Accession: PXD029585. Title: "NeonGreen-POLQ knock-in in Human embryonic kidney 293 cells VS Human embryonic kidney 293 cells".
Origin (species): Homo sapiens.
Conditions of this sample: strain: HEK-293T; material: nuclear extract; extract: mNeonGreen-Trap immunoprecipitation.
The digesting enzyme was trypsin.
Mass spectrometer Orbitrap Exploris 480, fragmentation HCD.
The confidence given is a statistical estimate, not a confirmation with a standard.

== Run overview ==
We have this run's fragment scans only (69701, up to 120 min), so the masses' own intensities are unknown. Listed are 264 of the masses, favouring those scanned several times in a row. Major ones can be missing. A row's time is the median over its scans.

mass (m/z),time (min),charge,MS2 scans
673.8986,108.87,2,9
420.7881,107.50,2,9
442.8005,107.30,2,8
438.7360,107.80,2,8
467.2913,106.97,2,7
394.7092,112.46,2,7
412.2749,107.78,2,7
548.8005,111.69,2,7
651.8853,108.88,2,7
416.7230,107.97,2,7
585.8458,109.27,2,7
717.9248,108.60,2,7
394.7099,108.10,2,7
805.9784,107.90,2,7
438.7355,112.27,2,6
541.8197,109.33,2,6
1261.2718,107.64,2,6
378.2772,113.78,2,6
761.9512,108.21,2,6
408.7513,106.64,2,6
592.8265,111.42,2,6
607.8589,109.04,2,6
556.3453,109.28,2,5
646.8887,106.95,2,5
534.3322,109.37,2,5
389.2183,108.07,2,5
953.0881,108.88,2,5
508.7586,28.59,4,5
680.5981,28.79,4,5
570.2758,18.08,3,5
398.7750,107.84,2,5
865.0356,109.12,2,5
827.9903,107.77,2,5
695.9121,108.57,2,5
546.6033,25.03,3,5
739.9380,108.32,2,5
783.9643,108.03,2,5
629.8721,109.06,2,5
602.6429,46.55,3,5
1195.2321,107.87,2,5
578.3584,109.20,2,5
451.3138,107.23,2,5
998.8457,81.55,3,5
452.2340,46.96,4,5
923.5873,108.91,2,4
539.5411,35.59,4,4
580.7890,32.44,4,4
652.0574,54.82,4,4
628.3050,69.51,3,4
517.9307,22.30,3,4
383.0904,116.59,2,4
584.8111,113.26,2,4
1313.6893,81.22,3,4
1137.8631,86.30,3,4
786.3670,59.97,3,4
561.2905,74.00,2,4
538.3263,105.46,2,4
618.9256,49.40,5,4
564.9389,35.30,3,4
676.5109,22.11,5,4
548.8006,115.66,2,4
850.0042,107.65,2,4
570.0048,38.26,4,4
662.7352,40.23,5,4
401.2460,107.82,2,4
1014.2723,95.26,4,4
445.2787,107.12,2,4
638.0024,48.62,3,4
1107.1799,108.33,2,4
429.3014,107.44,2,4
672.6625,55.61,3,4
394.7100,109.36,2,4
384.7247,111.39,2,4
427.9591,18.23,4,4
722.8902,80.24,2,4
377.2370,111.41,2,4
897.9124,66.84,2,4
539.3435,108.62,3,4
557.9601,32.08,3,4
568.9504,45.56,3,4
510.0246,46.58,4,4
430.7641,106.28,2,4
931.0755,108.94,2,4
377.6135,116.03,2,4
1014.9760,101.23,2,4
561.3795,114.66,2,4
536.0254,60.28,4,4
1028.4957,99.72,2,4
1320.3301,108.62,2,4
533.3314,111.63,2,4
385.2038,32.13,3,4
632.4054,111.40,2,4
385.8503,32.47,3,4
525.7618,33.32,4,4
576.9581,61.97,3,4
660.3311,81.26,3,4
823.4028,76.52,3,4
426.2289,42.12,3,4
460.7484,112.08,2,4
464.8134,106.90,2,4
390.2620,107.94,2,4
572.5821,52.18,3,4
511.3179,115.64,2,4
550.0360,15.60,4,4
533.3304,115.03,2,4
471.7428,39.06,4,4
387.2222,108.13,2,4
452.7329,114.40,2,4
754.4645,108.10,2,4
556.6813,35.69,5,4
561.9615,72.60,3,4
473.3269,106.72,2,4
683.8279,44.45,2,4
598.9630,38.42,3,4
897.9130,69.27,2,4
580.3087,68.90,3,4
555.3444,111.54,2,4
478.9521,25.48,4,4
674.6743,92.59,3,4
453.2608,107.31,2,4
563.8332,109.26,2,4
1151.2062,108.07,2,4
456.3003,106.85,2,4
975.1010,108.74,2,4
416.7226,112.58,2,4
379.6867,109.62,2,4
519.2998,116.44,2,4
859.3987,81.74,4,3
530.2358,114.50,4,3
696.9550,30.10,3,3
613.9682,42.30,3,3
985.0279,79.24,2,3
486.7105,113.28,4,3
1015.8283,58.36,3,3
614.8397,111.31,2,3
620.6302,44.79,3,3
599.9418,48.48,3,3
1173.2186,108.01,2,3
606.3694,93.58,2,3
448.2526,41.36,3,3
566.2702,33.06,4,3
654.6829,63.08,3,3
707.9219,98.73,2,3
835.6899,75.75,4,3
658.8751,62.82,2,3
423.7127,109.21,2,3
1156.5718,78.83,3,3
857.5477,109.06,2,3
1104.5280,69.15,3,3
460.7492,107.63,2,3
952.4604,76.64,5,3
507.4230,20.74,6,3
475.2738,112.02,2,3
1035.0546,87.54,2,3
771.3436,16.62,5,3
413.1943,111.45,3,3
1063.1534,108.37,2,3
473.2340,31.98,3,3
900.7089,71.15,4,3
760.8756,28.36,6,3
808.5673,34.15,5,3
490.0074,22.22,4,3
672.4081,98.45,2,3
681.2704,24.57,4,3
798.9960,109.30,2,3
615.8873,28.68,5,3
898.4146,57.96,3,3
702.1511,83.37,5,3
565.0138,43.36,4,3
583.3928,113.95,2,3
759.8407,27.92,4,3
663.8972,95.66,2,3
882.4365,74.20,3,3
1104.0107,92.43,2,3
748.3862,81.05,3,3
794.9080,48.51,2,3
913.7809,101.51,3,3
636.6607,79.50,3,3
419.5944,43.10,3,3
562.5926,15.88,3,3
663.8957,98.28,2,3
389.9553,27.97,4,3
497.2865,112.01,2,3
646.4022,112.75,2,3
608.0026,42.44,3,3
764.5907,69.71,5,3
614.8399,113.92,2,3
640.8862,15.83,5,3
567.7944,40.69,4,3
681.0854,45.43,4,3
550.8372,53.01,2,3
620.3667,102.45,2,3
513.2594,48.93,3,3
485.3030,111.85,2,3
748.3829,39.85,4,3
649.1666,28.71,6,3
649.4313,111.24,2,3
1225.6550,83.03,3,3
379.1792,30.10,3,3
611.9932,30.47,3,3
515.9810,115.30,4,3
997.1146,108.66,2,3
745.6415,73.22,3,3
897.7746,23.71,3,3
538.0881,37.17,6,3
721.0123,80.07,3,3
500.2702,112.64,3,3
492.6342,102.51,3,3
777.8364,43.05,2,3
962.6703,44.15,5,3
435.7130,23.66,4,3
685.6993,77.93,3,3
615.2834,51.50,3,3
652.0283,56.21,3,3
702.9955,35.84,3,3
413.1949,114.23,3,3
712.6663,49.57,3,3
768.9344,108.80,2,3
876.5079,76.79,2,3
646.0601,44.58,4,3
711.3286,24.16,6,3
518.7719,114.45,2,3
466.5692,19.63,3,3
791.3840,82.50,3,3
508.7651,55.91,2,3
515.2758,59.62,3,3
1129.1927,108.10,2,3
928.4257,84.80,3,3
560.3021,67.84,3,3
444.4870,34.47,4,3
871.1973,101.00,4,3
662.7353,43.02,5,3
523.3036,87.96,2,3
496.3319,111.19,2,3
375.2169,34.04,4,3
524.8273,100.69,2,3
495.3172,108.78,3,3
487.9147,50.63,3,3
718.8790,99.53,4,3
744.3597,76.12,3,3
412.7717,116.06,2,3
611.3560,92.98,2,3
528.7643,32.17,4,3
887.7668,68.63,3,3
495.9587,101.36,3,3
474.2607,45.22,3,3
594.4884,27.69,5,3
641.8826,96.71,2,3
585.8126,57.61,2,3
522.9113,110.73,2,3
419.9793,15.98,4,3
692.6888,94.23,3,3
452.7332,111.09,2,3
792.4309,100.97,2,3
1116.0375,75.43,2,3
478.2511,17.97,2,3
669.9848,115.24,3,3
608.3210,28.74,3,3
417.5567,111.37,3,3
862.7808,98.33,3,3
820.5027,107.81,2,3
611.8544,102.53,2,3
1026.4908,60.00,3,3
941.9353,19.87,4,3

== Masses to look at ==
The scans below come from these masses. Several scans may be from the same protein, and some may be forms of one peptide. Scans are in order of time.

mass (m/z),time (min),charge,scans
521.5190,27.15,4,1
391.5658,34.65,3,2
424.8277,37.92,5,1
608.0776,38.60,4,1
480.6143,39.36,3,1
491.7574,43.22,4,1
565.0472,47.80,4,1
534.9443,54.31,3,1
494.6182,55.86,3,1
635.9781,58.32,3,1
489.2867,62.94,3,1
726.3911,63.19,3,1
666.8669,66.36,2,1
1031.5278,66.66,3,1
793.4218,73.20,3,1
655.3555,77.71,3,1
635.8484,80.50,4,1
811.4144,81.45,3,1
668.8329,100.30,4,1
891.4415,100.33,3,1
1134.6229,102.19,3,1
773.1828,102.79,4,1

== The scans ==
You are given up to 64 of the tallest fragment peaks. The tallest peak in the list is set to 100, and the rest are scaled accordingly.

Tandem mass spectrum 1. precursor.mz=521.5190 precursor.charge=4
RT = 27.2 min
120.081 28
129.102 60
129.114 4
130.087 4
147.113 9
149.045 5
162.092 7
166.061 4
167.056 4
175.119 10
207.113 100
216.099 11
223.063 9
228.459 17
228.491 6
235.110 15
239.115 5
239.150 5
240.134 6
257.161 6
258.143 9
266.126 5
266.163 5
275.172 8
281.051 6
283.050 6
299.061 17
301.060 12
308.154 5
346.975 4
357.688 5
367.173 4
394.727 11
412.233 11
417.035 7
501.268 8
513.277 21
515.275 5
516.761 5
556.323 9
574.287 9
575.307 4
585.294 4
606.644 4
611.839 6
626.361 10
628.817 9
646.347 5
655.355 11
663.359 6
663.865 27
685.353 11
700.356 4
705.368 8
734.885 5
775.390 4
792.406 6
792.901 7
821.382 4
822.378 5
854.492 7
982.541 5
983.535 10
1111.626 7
Interpreted peaks:
175.119,y1 +R
394.727,y6++
516.761,y8++ +ED
585.294,y9++ +H
628.817,y10++ +S
685.353,y11++ +I
734.885,y12++ +V
792.406,y13++ +D
574.287,y14+++ +H
606.644,y15+++ +P
266.163,b2 +HK
308.154,b5++ +PHD
357.688,b6++ +V
129.114,Imm-R
792.901,y13++ M+1
Best candidate: HKPHDVISHEDGTLWRR
Assignment confidence: probable, 90%
Other contenders: none in contention

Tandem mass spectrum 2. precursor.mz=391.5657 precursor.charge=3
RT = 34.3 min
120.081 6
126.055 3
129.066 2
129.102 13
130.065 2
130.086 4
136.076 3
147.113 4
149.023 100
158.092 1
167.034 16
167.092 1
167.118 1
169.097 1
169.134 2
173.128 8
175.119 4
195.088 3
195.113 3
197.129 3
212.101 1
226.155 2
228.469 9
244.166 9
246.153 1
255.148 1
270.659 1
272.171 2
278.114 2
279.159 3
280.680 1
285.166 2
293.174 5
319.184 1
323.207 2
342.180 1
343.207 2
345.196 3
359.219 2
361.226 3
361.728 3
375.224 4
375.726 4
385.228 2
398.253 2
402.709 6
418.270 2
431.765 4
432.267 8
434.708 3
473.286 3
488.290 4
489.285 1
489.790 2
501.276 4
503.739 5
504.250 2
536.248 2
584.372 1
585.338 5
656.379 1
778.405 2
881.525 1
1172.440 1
Interpreted peaks:
147.113,y1 +K
244.166,y2 +P
488.290,y4 +PF
585.338,y5 +P
293.174,y5++
656.379,y6 +A
881.525,y8 +PK
489.790,y9++ +P
195.113,b2 +PP
343.207,b7++
129.102,y1-H2O
130.086,y1-NH3
226.155,y2-H2O
167.118,a2
120.081,Imm-F
Best candidate: PPPPKAPPFPK
Assignment confidence: confident, 99%
Other contenders: none in contention

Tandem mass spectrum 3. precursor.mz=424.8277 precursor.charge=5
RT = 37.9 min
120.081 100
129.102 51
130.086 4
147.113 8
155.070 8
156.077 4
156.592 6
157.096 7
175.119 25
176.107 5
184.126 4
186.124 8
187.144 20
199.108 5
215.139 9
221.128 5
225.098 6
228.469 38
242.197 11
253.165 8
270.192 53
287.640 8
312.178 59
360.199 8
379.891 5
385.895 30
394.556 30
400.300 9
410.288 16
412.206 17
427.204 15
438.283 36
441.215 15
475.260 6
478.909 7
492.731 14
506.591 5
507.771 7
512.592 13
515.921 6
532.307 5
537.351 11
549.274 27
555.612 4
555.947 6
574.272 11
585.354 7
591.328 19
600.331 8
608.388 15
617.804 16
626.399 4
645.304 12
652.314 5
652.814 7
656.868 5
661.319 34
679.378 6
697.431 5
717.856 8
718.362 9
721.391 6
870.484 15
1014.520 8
Interpreted peaks:
175.119,y1 +R
360.199,y3 +GQ
492.731,y8++
549.274,y9++ +L
617.804,y10++ +H
412.206,y10+++
661.319,y11++ +S
441.215,y11+++
717.856,y12++ +L
478.909,y12+++
512.592,y13+++ +T
270.192,b2 +RL
184.126,b3++ +P
438.283,b4 +A
585.354,b5 +F
652.314,y11-H2O++
652.814,y11-NH3++
253.165,b2-NH3
242.197,a2
410.288,a4
187.144,internal TL-CO
215.139,internal TL
225.098,internal SH
120.081,Imm-F
718.362,y12++ M+1
Best candidate: RLPAFTLSHLESHRDGQR
Assignment confidence: confident, 99%
Other contenders: none in contention

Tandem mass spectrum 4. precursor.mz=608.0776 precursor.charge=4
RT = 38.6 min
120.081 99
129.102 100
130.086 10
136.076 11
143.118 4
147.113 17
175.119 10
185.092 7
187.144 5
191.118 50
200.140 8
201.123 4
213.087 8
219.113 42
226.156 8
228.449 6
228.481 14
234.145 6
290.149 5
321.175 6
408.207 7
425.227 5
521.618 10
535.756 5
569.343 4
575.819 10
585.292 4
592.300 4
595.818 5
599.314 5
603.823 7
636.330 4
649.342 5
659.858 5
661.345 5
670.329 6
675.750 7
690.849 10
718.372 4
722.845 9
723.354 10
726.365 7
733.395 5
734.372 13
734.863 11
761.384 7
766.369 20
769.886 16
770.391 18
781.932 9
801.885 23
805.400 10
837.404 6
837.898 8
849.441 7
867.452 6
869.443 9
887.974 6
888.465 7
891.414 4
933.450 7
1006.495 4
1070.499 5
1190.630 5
Interpreted peaks:
147.113,y1 +K
569.343,y4 +FFK
1190.630,y10
595.818,y10++
659.858,y11++ +K
733.395,y12++ +F
781.932,y13++ +P
521.618,y13+++
887.974,y15++ +PD
575.819,y20++++
867.452,b8
129.102,y1-H2O
130.086,y1-NH3
213.087,b2-H2O
849.441,b8-H2O
425.227,b8-H2O++
603.823,precursor-NH3++++
120.081,Imm-F
Best candidate: ETAKPKPDPFKGIGQEHFFKK
Assignment confidence: probable, 90%
Other contenders: none in contention
Another precursor seems to contribute: FAASGGFLHHM[+15.9949]AGLSSSK, charge 3, m/z 607.63; its peaks: b2 219.113, y2 234.145, b3 290.149, y3 321.175, y4 408.207, y10 1070.499

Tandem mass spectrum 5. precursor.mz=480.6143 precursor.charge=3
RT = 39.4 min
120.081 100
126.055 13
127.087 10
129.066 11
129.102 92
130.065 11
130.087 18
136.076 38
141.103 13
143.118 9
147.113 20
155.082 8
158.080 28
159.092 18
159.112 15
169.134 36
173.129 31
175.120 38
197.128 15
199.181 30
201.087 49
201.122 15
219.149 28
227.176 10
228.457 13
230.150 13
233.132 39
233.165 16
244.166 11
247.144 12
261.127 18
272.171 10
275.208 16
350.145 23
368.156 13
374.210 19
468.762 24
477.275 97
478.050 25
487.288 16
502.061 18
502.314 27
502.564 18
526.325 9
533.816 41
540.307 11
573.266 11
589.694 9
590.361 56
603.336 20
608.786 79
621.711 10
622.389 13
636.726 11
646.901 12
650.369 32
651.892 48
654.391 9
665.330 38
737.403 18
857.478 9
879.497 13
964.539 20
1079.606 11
Interpreted peaks:
175.120,y1 +R
272.171,y2 +P
603.336,y5 +PPH
477.275,y8++ +PPR
533.816,y9++ +L
590.361,y10++ +L
646.901,y11++ +L
261.127,b2 +M[+15.9949]L
374.210,b3 +L
468.762,y8-NH3++
197.128,b2-CH4SO
233.132,a2
Best candidate: M[+15.9949]LLLPPRPPHPR
Assignment confidence: confident, 99%
Other contenders: none in contention

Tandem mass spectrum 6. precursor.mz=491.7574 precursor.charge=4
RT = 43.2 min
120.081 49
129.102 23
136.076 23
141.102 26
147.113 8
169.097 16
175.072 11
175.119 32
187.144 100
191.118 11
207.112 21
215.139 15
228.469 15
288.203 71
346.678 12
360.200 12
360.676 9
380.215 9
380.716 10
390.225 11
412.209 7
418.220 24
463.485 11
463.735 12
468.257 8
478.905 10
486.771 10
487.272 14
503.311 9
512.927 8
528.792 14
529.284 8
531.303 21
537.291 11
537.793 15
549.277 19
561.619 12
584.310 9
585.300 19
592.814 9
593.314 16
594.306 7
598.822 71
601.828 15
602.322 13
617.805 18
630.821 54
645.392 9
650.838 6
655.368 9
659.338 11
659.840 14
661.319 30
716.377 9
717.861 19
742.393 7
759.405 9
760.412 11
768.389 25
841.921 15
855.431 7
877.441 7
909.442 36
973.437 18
Compared with scan 3, the neutral mass is about 156.10 Da lighter. Shared peaks include that scan's y1, y3, y9++, y10++, y10+++, y11++, y12++ and y12+++.
Interpreted peaks:
175.119,y1 +R
360.200,y3 +GQ
768.389,y6 +HRD
855.431,y7 +S
549.277,y9++ +LE
617.805,y10++ +H
412.209,y10+++
661.319,y11++ +S
717.861,y12++ +L
478.905,y12+++
841.921,y14++ +FT
561.619,y14+++
877.441,y15++ +A
585.300,y15+++
463.485,y16++++ +P
598.822,b11++
120.081,Imm-F
463.735,y16++++ M+1
Best candidate: LPAFTLSHLESHRDGQR
Assignment confidence: confident, 99%
Other contenders: none in contention

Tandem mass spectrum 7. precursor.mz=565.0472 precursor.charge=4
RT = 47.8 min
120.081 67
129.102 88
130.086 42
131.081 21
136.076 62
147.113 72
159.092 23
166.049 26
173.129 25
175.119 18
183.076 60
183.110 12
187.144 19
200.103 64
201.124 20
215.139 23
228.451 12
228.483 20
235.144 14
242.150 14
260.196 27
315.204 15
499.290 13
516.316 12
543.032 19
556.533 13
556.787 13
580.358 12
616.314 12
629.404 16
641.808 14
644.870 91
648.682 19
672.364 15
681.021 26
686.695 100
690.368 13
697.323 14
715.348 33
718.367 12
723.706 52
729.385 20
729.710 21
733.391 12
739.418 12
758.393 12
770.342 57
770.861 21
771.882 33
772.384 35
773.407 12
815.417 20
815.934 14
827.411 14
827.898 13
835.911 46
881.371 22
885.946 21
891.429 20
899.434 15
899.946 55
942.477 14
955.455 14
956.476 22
Interpreted peaks:
147.113,y1 +K
260.196,y2 +I
516.316,y4 +QQ
629.404,y5 +I
315.204,y5++
580.358,y9++
644.870,y10++ +E
648.682,y16+++
686.695,y17+++ +N
729.385,y18+++ +Q
200.103,b2 +AQ
129.102,y1-H2O
130.086,y1-NH3
499.290,y4-NH3
758.393,y12-NH3++
183.076,b2-NH3
120.081,Imm-F
Best candidate: AQNGRTPEDERNLFIQQIK
Assignment confidence: confident, 99%
Other contenders: none in contention

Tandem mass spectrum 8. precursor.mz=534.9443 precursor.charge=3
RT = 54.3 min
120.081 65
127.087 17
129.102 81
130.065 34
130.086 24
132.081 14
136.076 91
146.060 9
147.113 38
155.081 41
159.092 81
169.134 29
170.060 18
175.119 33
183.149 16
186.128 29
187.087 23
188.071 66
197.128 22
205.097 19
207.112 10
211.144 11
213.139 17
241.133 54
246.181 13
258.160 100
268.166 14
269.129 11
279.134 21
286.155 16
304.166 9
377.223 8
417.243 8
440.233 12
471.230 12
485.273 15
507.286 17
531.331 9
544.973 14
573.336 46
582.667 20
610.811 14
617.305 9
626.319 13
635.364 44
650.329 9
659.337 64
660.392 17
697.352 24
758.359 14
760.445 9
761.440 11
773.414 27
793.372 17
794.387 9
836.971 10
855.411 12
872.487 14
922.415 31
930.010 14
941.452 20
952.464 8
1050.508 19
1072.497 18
Interpreted peaks:
147.113,y1 +K
246.181,y2 +V
377.223,y3 +M
793.372,y7
922.415,y8 +E
1050.508,y9 +K
610.811,y11++ +GL
659.337,y12++ +P
286.155,b2 +WV
440.233,b4 +PG
129.102,y1-H2O
130.086,y1-NH3
617.305,y5-H2O
650.329,y12-H2O++
258.160,a2
268.166,internal PGL
159.092,Imm-W
Best candidate: WVPGLKESAEEMVK
Assignment confidence: confident, 99%
Other contenders: none in contention

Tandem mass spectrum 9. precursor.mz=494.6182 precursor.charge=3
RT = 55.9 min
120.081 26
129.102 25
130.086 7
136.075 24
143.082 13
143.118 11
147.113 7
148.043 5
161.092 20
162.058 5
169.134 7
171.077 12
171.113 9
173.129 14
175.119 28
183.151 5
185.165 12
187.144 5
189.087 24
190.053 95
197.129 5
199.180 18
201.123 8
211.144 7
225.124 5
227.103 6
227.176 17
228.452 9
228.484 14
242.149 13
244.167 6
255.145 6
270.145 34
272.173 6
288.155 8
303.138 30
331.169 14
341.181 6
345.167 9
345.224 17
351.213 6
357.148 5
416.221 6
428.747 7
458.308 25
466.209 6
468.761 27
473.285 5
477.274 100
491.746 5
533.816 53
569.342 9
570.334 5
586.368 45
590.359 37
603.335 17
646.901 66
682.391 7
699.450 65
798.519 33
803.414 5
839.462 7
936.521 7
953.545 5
Relative to scan 5, the neutral mass is about 42.01 Da heavier. Shared peaks include that scan's y1, y2, y5, y8++, y9++, y10++ and y11++. Moved by the same mass: that scan's b2 to 303.138, b3 to 416.221.
Interpreted peaks:
175.119,y1 +R
272.173,y2 +P
603.335,y5 +PPH
428.747,y7++ +PR
953.545,y8 +P
477.274,y8++
533.816,y9++ +L
590.359,y10++ +L
646.901,y11++ +L
190.053,b1 +[+42.0106]-M[+15.9949]
303.138,b2 +L
416.221,b3 +L
255.145,y2-NH3
839.462,y7-NH3
936.521,y8-NH3
468.761,y8-NH3++
162.058,a1
473.285,precursor-CH4SO+++
183.151,internal LP-CO
199.180,internal LL-CO
211.144,internal LP
227.176,internal LL
351.213,internal PPR
Best candidate: [+42.0106]-M[+15.9949]LLLPPRPPHPR
Assignment confidence: confident, 99%
Other contenders: none in contention
Another precursor seems to contribute: STVLQLGIR, charge 2, m/z 493.80; its peaks: b2 189.087, b3 288.155, y3 345.224, y4 458.308, y5 586.368, y6 699.450, y7 798.519

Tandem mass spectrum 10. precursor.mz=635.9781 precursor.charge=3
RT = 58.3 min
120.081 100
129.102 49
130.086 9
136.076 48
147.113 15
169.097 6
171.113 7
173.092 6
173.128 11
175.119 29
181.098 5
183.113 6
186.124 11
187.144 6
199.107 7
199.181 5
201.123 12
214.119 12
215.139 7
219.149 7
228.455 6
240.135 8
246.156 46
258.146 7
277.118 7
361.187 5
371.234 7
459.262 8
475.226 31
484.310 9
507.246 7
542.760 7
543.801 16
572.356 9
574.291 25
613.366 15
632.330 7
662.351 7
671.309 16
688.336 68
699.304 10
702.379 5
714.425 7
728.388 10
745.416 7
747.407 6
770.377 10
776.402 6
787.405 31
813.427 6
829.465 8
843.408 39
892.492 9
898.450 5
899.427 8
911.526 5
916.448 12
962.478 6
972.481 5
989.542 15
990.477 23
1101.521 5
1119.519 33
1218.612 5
Interpreted peaks:
175.119,y1 +R
246.156,y2 +A
361.187,y3 +D
181.098,y3++
475.226,y4 +N
574.291,y5 +V
688.336,y6 +N
787.405,y7 +V
916.448,y8 +E
258.146,b2 +KE
371.234,b3 +L
484.310,b4 +I
613.366,b5 +E
728.388,b6 +D
843.408,b7 +D
990.477,b8 +F
1119.519,b9 +E
671.309,y6-NH3
770.377,y7-NH3
898.450,y8-H2O
899.427,y8-NH3
240.135,b2-H2O
972.481,b8-H2O
1101.521,b9-H2O
962.478,a8
186.124,internal VN-CO
214.119,internal VN
277.118,internal FE
120.081,Imm-F
Best candidate: KELIEDDFEVNVNDAR
Assignment confidence: confident, 99%
Other contenders: none in contention

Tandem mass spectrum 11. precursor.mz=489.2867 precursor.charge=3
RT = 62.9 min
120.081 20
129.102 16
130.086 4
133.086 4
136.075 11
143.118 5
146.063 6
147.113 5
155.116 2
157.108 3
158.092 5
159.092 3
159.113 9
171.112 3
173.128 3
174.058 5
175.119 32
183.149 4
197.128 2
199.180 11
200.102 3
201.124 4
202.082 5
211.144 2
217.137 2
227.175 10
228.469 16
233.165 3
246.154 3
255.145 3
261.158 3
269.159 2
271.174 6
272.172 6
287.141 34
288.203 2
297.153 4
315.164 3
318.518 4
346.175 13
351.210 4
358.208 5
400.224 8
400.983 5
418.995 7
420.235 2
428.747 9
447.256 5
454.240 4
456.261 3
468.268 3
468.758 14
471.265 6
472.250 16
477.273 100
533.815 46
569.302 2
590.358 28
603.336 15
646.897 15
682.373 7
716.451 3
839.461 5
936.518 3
Relative to scan 9, the neutral mass is about 15.99 Da lighter. Recurring here: that scan's y1, y2, y5, y7++, y8++, y9++, y10++ and y11++. Moved by the same mass: that scan's b1 to 174.058, b2 to 287.141, b3 to 400.224.
Interpreted peaks:
175.119,y1 +R
272.172,y2 +P
603.336,y5 +PPH
428.747,y7++ +PR
477.273,y8++ +P
533.815,y9++ +L
590.358,y10++ +L
646.897,y11++ +L
174.058,b1 +[+42.0106]-M
287.141,b2 +L
400.224,b3 +L
157.108,y1-H2O
158.092,y1-NH3
255.145,y2-NH3
839.461,y7-NH3
420.235,y7-NH3++
936.518,y8-NH3
468.758,y8-NH3++
146.063,a1
183.149,internal LP-CO
199.180,internal LL-CO
211.144,internal LP
227.175,internal LL
351.210,internal PPR
682.373,internal PPRPPH
Best candidate: [+42.0106]-MLLLPPRPPHPR
Assignment confidence: confident, 99%
Other contenders: none in contention

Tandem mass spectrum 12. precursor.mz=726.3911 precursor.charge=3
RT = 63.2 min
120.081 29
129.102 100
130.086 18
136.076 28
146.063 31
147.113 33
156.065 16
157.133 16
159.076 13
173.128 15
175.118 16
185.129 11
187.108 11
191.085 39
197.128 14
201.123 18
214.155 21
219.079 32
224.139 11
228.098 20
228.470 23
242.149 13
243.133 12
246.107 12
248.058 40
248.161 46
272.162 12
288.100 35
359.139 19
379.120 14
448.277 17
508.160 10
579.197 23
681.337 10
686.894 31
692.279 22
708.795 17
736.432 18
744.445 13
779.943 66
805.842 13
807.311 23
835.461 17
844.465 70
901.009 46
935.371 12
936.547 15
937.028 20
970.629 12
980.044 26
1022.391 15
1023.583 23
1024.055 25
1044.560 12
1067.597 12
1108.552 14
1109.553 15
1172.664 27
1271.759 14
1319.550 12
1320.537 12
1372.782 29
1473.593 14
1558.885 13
Interpreted peaks:
147.113,y1 +K
248.161,y2 +T
448.277,y4 +SI
1172.664,y11
1372.782,y13 +TV
686.894,y13++
736.432,y14++ +V
1558.885,y15 +S
779.943,y15++
844.465,y16++ +E
901.009,y17++ +L
980.044,y19++ +SA
219.079,b2 +MS
129.102,y1-H2O
130.086,y1-NH3
835.461,y16-H2O++
288.100,b3-H2O
359.139,b4-H2O
191.085,a2
157.133,internal AL-CO
159.076,internal SA
173.128,internal VT-CO
185.129,internal AL
187.108,internal SV
201.123,internal VT
228.098,internal SSA-H2O
243.133,internal LE
246.107,internal SSA
272.162,internal SAL
Best candidate: MSSALESVTVSDRPLGVSITK
Assignment confidence: confident, 99%
Other contenders: none in contention

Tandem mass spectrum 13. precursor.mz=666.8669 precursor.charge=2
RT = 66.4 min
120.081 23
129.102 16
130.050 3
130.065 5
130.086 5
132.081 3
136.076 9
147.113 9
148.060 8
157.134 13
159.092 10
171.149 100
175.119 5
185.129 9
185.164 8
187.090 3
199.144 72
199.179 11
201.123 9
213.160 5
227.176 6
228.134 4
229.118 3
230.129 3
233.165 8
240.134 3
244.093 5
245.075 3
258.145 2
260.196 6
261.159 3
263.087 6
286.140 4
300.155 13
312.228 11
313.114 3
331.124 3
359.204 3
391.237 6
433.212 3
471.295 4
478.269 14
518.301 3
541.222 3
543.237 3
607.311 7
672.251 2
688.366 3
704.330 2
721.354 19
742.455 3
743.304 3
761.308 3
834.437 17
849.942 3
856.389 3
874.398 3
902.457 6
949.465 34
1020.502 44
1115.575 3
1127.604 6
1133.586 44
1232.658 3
Interpreted peaks: none
Best candidate: no reliable match

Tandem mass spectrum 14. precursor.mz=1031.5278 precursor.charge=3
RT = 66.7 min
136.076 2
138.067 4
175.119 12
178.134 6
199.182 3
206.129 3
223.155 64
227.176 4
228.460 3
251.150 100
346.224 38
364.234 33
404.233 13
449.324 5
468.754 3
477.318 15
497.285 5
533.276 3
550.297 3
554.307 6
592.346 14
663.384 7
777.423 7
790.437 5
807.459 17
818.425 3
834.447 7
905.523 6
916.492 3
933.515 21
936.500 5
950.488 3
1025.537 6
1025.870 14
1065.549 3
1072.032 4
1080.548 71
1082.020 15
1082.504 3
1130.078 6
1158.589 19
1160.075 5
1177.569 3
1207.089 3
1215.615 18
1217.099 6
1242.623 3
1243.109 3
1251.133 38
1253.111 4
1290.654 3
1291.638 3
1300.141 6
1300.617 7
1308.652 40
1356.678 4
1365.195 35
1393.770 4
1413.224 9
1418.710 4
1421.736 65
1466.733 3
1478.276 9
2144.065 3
Interpreted peaks:
175.119,y1 +R
497.285,y4 +PPQ
554.307,y5 +G
807.459,y7 +PR
404.233,y7++
936.500,y8 +E
468.754,y8++
1065.549,y9 +E
533.276,y9++
818.425,y14++
950.488,y16++ +TY
1080.548,y18++ +PY
1130.078,y19++ +V
1158.589,y20++ +G
1215.615,y21++ +N
1251.133,y22++ +A
1308.652,y23++ +D
1365.195,y24++ +I
1421.736,y25++ +L
1478.276,y26++ +L
251.150,b2 +HL
364.234,b3 +L
477.318,b4 +I
592.346,b5 +D
663.384,b6 +A
777.423,b7 +N
834.447,b8 +G
933.515,b9 +V
790.437,y7-NH3
1177.569,y10-NH3
1290.654,y11-NH3
1418.710,y12-NH3
1072.032,y18-NH3++
1207.089,y21-NH3++
1242.623,y22-NH3++
1300.141,y23-NH3++
1356.678,y24-NH3++
1413.224,y25-NH3++
346.224,b3-H2O
916.492,b9-NH3
223.155,a2
449.324,a4
905.523,a9
1025.537,precursor-H2O+++
1025.870,precursor-NH3+++
199.182,internal LL-CO
227.176,internal LL
136.076,Imm-Y
Best candidate: HLLIDANGVPYTYTVQLEEEPRGPPQR
Assignment confidence: confident, 99%
Other contenders: none in contention

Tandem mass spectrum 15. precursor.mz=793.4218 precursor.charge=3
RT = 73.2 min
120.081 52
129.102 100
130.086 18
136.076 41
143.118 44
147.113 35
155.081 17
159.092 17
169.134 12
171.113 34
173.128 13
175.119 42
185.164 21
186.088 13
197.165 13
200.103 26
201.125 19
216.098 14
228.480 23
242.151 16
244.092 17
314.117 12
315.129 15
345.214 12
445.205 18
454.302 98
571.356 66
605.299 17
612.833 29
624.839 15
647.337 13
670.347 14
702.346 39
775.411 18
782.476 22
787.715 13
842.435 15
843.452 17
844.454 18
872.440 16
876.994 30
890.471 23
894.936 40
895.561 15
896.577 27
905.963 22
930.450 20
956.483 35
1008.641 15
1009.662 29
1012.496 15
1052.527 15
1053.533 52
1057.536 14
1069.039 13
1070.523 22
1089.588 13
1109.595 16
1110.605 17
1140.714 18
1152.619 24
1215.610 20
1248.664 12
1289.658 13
Interpreted peaks:
175.119,y1 +R
890.471,y8
1053.533,y9 +Y
1289.658,y11 +HV
1012.496,y18++
1069.039,y19++ +L
1089.588,b10
169.134,b3-H2O++
120.081,Imm-F
136.076,Imm-Y
Best candidate: KILSENFGSIHVYFGDPVSLR
Assignment confidence: probable, 90%
Other contenders: none in contention

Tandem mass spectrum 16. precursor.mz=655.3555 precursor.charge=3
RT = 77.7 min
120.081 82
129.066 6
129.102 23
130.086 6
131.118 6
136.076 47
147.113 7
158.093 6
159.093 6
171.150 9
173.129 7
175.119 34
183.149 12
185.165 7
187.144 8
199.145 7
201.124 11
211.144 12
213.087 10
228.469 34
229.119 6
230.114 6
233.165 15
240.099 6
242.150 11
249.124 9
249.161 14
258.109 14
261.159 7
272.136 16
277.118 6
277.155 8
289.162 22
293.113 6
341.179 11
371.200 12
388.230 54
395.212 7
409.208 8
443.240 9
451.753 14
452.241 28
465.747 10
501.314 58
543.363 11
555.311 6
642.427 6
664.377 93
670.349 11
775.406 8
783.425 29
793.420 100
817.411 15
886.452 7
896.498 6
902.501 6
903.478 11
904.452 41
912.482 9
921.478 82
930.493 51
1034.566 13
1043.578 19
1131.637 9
Interpreted peaks:
175.119,y1 +R
289.162,y2 +N
388.230,y3 +V
501.314,y4 +I
664.377,y5 +Y
793.420,y6 +E
921.478,y7 +Q
1034.566,y8 +L
211.144,b2 +LP
555.311,b5 +DKT
783.425,b7 +VE
930.493,b8 +F
465.747,b8++
1043.578,b9 +L
158.093,y1-NH3
272.136,y2-NH3
371.200,y3-NH3
775.406,y6-H2O
904.452,y7-NH3
452.241,y7-H2O++
912.482,b8-H2O
183.149,a2
902.501,a8
173.129,internal TV-CO
201.124,internal TV
213.087,internal PD
229.119,internal VE
230.114,internal QE-CO
233.165,internal FL-CO
240.099,internal QE-H2O
242.150,internal LQ
249.124,internal EF-CO
249.161,internal YI-CO
258.109,internal QE
261.159,internal FL
277.118,internal EF
277.155,internal YI
293.113,internal EY
341.179,internal PDK
120.081,Imm-F
136.076,Imm-Y
Best candidate: LPDKTVEFLQEYIVNR
Assignment confidence: confident, 99%
Other contenders: none in contention

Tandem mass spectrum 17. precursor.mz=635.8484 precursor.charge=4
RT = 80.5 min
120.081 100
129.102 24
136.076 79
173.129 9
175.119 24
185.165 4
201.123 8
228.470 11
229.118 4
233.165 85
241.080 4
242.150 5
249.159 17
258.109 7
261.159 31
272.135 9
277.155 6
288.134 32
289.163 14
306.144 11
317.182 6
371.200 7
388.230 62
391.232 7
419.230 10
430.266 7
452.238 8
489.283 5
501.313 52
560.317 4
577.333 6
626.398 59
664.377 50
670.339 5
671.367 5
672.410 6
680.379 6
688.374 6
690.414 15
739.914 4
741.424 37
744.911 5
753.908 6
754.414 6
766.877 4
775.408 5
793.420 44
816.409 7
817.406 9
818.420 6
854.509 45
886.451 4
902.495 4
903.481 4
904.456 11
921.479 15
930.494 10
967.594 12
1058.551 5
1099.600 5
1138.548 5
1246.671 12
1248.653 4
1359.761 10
Compared with scan 16, this peptide measures about 576.32 Da heavier. Shared peaks include scan 16's y1, y2, y3, y4, y5, y6 and y7. Moved by the same mass, divided by the ion's charge: that scan's b7 to 1359.761 (b12 here), b8++ to 753.908 (b13++ here).
Interpreted peaks:
175.119,y1 +R
289.163,y2 +N
388.230,y3 +V
501.313,y4 +I
664.377,y5 +Y
793.420,y6 +E
921.479,y7 +Q
261.159,b2 +FI
577.333,b5 +STK
690.414,b6 +L
902.495,b8 +PD
1359.761,b12
680.379,b12++
753.908,b13++ +F
272.135,y2-NH3
371.200,y3-NH3
775.408,y6-H2O
904.456,y7-NH3
452.238,y7-H2O++
672.410,b6-H2O
671.367,b12-H2O++
744.911,b13-H2O++
930.494,b16-NH3++
233.165,a2
173.129,internal IS-CO
201.123,internal IS
229.118,internal VE
242.150,internal LQ
249.159,internal YI-CO
258.109,internal QE
277.155,internal YI
317.182,internal STK
430.266,internal ISTK
670.339,internal PDKTVE
120.081,Imm-F
136.076,Imm-Y
754.414,b13++ M+1
Best candidate: FISTKLPDKTVEFLQEYIVNR
Assignment confidence: confident, 99%
Other contenders: none in contention

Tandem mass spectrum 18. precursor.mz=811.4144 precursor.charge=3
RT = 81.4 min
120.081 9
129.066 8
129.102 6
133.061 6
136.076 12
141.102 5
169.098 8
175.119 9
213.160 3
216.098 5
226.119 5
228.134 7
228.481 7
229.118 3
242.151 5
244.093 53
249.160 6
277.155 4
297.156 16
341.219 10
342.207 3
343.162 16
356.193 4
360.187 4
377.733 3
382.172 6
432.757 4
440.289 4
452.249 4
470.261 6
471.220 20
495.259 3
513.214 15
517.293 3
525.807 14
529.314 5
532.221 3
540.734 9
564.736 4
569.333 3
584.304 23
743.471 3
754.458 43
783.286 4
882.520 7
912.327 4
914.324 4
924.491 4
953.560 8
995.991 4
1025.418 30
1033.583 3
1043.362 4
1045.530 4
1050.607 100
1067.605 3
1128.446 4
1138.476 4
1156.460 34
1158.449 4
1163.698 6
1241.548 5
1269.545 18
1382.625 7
Interpreted peaks:
175.119,y1 +R
754.458,y6
377.733,y6++
882.520,y7 +Q
953.560,y8 +A
1050.607,y9 +P
525.807,y9++
1163.698,y10 +I
1156.460,b11
1269.545,b12 +L
1382.625,b13 +I
1033.583,y9-NH3
517.293,y9-NH3++
1241.548,a12
297.156,internal PAQ
Best candidate: IEAAHCLACD[-18.0106]M[+15.9949]LIPAQPQLLQR
Assignment confidence: unlikely, 15%
Other contenders: IEAAH[+15.9949]CLACD[-18.0106]MLIPAQPQLLQR (unlikely, 15%); IE[-18.0106]AAHCLACDM[+15.9949]LIPAQPQLLQR (unlikely, 10%); another sequence or form (possible, 60%)
The fragments leave the site open.

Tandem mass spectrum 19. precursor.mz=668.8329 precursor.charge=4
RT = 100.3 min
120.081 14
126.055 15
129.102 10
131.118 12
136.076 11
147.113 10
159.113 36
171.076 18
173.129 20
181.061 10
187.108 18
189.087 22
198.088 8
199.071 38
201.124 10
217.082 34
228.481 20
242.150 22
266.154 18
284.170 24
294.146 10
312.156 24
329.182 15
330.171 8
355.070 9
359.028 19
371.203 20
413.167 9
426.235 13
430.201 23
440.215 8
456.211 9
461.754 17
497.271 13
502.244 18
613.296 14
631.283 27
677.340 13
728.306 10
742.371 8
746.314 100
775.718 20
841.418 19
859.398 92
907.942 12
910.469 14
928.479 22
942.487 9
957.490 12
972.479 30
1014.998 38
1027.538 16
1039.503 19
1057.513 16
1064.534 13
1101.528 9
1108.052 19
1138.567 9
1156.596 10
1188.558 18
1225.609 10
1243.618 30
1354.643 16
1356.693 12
Interpreted peaks:
147.113,y1 +K
284.170,y2 +H
371.203,y3 +S
502.244,y4 +M
631.283,y5 +E
746.314,y6 +D
859.398,y7 +L
430.201,y7++
972.479,y8 +I
1101.528,y9 +E
1188.558,y10 +S
907.942,y15++
957.490,y16++ +V
1014.998,y17++ +D
1064.534,y18++ +V
1108.052,y19++ +S
217.082,b2 +ES
330.171,b3 +L
129.102,y1-H2O
728.306,y6-H2O
199.071,b2-H2O
312.156,b3-H2O
440.215,b4-H2O
189.087,a2
159.113,internal SV-CO
173.129,internal SL-CO
187.108,internal SV
201.124,internal SL
242.150,internal LQ
329.182,internal SLQ
Best candidate: ESLQSVDVLREEVSEILDEMSHK
Assignment confidence: confident, 99%
Other contenders: none in contention

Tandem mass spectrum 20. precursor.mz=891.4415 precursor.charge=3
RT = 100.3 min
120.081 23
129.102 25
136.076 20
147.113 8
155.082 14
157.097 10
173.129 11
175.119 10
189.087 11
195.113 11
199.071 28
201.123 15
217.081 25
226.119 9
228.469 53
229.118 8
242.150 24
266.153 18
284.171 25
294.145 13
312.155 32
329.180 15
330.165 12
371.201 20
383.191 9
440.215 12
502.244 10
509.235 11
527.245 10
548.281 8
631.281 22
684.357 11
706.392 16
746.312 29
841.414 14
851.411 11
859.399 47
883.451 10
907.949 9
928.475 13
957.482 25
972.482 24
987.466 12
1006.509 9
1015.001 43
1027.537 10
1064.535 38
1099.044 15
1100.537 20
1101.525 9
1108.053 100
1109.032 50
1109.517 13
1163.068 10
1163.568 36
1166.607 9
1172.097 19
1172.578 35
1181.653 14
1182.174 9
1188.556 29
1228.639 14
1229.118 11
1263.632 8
The same neutral mass as scan 19, in a different charge state and at about the same time. The peaks in common include scan 19's y8, y9, y10, y15++, y16++, y17++, y18++ and y19++.
Interpreted peaks:
147.113,y1 +K
284.171,y2 +H
371.201,y3 +S
502.244,y4 +M
631.281,y5 +E
746.312,y6 +D
859.399,y7 +L
972.482,y8 +I
1101.525,y9 +E
1188.556,y10 +S
851.411,y14++
907.949,y15++ +L
957.482,y16++ +V
1015.001,y17++ +D
1064.535,y18++ +V
1108.053,y19++ +S
217.081,b2 +ES
330.165,b3 +L
129.102,y1-H2O
1099.044,y19-H2O++
1163.068,y20-H2O++
1163.568,y20-NH3++
1263.632,y22-NH3++
199.071,b2-H2O
312.155,b3-H2O
440.215,b4-H2O
527.245,b5-H2O
189.087,a2
173.129,internal SL-CO
201.123,internal SL
229.118,internal EV
242.150,internal LQ
329.180,internal SLQ
Best candidate: ESLQSVDVLREEVSEILDEMSHK
Assignment confidence: confident, 99%
Other contenders: none in contention

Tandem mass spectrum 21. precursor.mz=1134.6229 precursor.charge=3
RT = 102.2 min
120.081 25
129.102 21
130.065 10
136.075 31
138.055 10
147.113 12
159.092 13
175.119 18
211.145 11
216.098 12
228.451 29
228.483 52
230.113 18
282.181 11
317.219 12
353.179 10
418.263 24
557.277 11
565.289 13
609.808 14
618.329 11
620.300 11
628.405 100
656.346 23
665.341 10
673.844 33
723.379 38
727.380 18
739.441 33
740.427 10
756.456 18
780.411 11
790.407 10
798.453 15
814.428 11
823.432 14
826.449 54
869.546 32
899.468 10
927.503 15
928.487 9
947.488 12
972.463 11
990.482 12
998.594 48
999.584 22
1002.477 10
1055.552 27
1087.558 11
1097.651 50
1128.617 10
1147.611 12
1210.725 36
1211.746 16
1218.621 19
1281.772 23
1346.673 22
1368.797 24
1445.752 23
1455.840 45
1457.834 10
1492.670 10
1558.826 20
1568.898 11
Interpreted peaks:
147.113,y1 +K
317.219,y3 +GI
418.263,y4 +T
628.405,y6 +PI
756.456,y7 +Q
869.546,y8 +L
998.594,y9 +E
1097.651,y10 +V
1210.725,y11 +L
1281.772,y12 +A
1368.797,y13 +S
1455.840,y14 +S
1568.898,y15 +L
557.277,b5
656.346,b6 +V
727.380,b7 +A
826.449,b8 +V
927.503,b9 +T
1055.552,b10 +Q
1218.621,b11 +Y
609.808,b11++
1346.673,b12 +Q
673.844,b12++
1445.752,b13 +V
723.379,b13++
1558.826,b14 +L
823.432,b15++ +S
129.102,y1-H2O
739.441,y7-NH3
665.341,b12-NH3++
814.428,b15-H2O++
1087.558,b21-H2O++
798.453,a8
1128.617,precursor-H2O+++
211.145,internal PI
230.113,internal TQ
136.075,Imm-Y
Best candidate: SRNAQVAVTQYQVLSSTLSSALVELQPITGIK
Assignment confidence: confident, 99%
Other contenders: none in contention

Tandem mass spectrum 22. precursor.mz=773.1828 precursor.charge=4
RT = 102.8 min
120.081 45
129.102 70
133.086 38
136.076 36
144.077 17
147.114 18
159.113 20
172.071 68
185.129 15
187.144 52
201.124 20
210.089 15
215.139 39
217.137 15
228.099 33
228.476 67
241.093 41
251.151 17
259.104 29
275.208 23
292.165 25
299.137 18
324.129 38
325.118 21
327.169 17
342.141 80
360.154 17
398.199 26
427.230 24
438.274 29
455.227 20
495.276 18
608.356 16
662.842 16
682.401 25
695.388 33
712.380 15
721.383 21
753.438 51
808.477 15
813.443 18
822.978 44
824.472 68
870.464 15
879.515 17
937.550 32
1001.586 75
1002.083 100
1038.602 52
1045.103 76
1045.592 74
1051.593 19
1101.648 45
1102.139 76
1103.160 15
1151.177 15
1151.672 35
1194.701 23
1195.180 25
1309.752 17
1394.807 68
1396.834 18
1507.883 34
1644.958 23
Interpreted peaks:
147.114,y1 +K
275.208,y2 +K
438.274,y3 +Y
682.401,y5 +MI
753.438,y6 +A
824.472,y7 +A
937.550,y8 +L
1038.602,y9 +T
1151.672,y10 +I
1394.807,y13 +GSV
1507.883,y14 +I
1644.958,y15 +H
822.978,y15++
879.515,y16++ +L
1001.586,y18++ +PF
1045.103,y19++ +S
1101.648,y20++ +L
1151.177,y21++ +V
1194.701,y22++ +S
172.071,b2 +NG
259.104,b3 +S
360.154,b4 +T
129.102,y1-H2O
241.093,b3-H2O
342.141,b4-H2O
455.227,b5-H2O
144.077,a2
185.129,internal IA
187.144,internal TI-CO
201.124,internal LS
215.139,internal TI
251.151,internal LH
292.165,internal YK
495.276,internal PFLH
608.356,internal PFLHI
120.081,Imm-F
136.076,Imm-Y
1002.083,y18++ M+1
Best candidate: NGSTIAGTSVLSPFLHIGSVITLAAMIYKK
Assignment confidence: confident, 99%
Other contenders: none in contention

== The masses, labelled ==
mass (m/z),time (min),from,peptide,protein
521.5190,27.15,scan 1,HKPHDVISHEDGTLWRR,NUP188
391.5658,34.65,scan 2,PPPPKAPPFPK,ZNF580
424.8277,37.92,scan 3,RLPAFTLSHLESHRDGQR,NCLN
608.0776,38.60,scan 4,ETAKPKPDPFKGIGQEHFFKK,AKAP8
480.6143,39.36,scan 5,M[+15.9949]LLLPPRPPHPR,ZNF580
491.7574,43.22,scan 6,LPAFTLSHLESHRDGQR,NCLN
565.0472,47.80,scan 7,AQNGRTPEDERNLFIQQIK,ATF3
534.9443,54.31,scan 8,WVPGLKESAEEMVK,ESF1
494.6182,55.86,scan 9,[+42.0106]-M[+15.9949]LLLPPRPPHPR,ZNF580
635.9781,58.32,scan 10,KELIEDDFEVNVNDAR,ESF1
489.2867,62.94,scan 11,[+42.0106]-MLLLPPRPPHPR,ZNF580
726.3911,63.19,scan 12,MSSALESVTVSDRPLGVSITK,ATF3
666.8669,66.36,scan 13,unassigned,-
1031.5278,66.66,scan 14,HLLIDANGVPYTYTVQLEEEPRGPPQR,ZNF580
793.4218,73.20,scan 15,KILSENFGSIHVYFGDPVSLR,GNPAT
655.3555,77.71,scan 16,LPDKTVEFLQEYIVNR,AKAP8
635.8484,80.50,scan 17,FISTKLPDKTVEFLQEYIVNR,AKAP8
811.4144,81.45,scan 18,IEAAHCLACD[-18.0106]M[+15.9949]LIPAQPQLLQR (only a guess),"AKAP8, if the peptide is right"
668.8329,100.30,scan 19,ESLQSVDVLREEVSEILDEMSHK,GNPAT
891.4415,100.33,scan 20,ESLQSVDVLREEVSEILDEMSHK,GNPAT
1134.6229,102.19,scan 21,SRNAQVAVTQYQVLSSTLSSALVELQPITGIK,RPUSD4
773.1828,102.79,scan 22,NGSTIAGTSVLSPFLHIGSVITLAAMIYKK,CEPT1

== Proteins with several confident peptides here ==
- Scans 2, 5, 9, 11 and 14: 3 peptides of Zinc finger protein 580 (ZNF580, Q9UK33). These scans cover residues 1-12, 21-31 and 53-79 of its 172 residues.
- Scans 3 and 6: 2 peptides of BOS complex subunit NCLN (NCLN, Q969V3). These scans cover residues 379-396 of its 563 residues.
- Scans 4, 16 and 17: 3 peptides of A-kinase anchor protein 8 (AKAP8, O43823). These scans cover residues 420-440 and 455-475 of its 692 residues. Scan 18 may belong here too.
- Scans 7 and 12: 2 peptides of Cyclic AMP-dependent transcription factor ATF-3 (ATF3, P18847). These scans cover residues 58-78 and 157-175 of its 181 residues.
- Scans 8 and 10: 2 peptides of ESF1 homolog (ESF1, Q9H501). These scans cover residues 607-620 and 746-761 of its 851 residues.
- Scans 15, 19 and 20: 2 peptides of Dihydroxyacetone phosphate acyltransferase (GNPAT, O15228). These scans cover residues 91-113 and 315-335 of its 680 residues.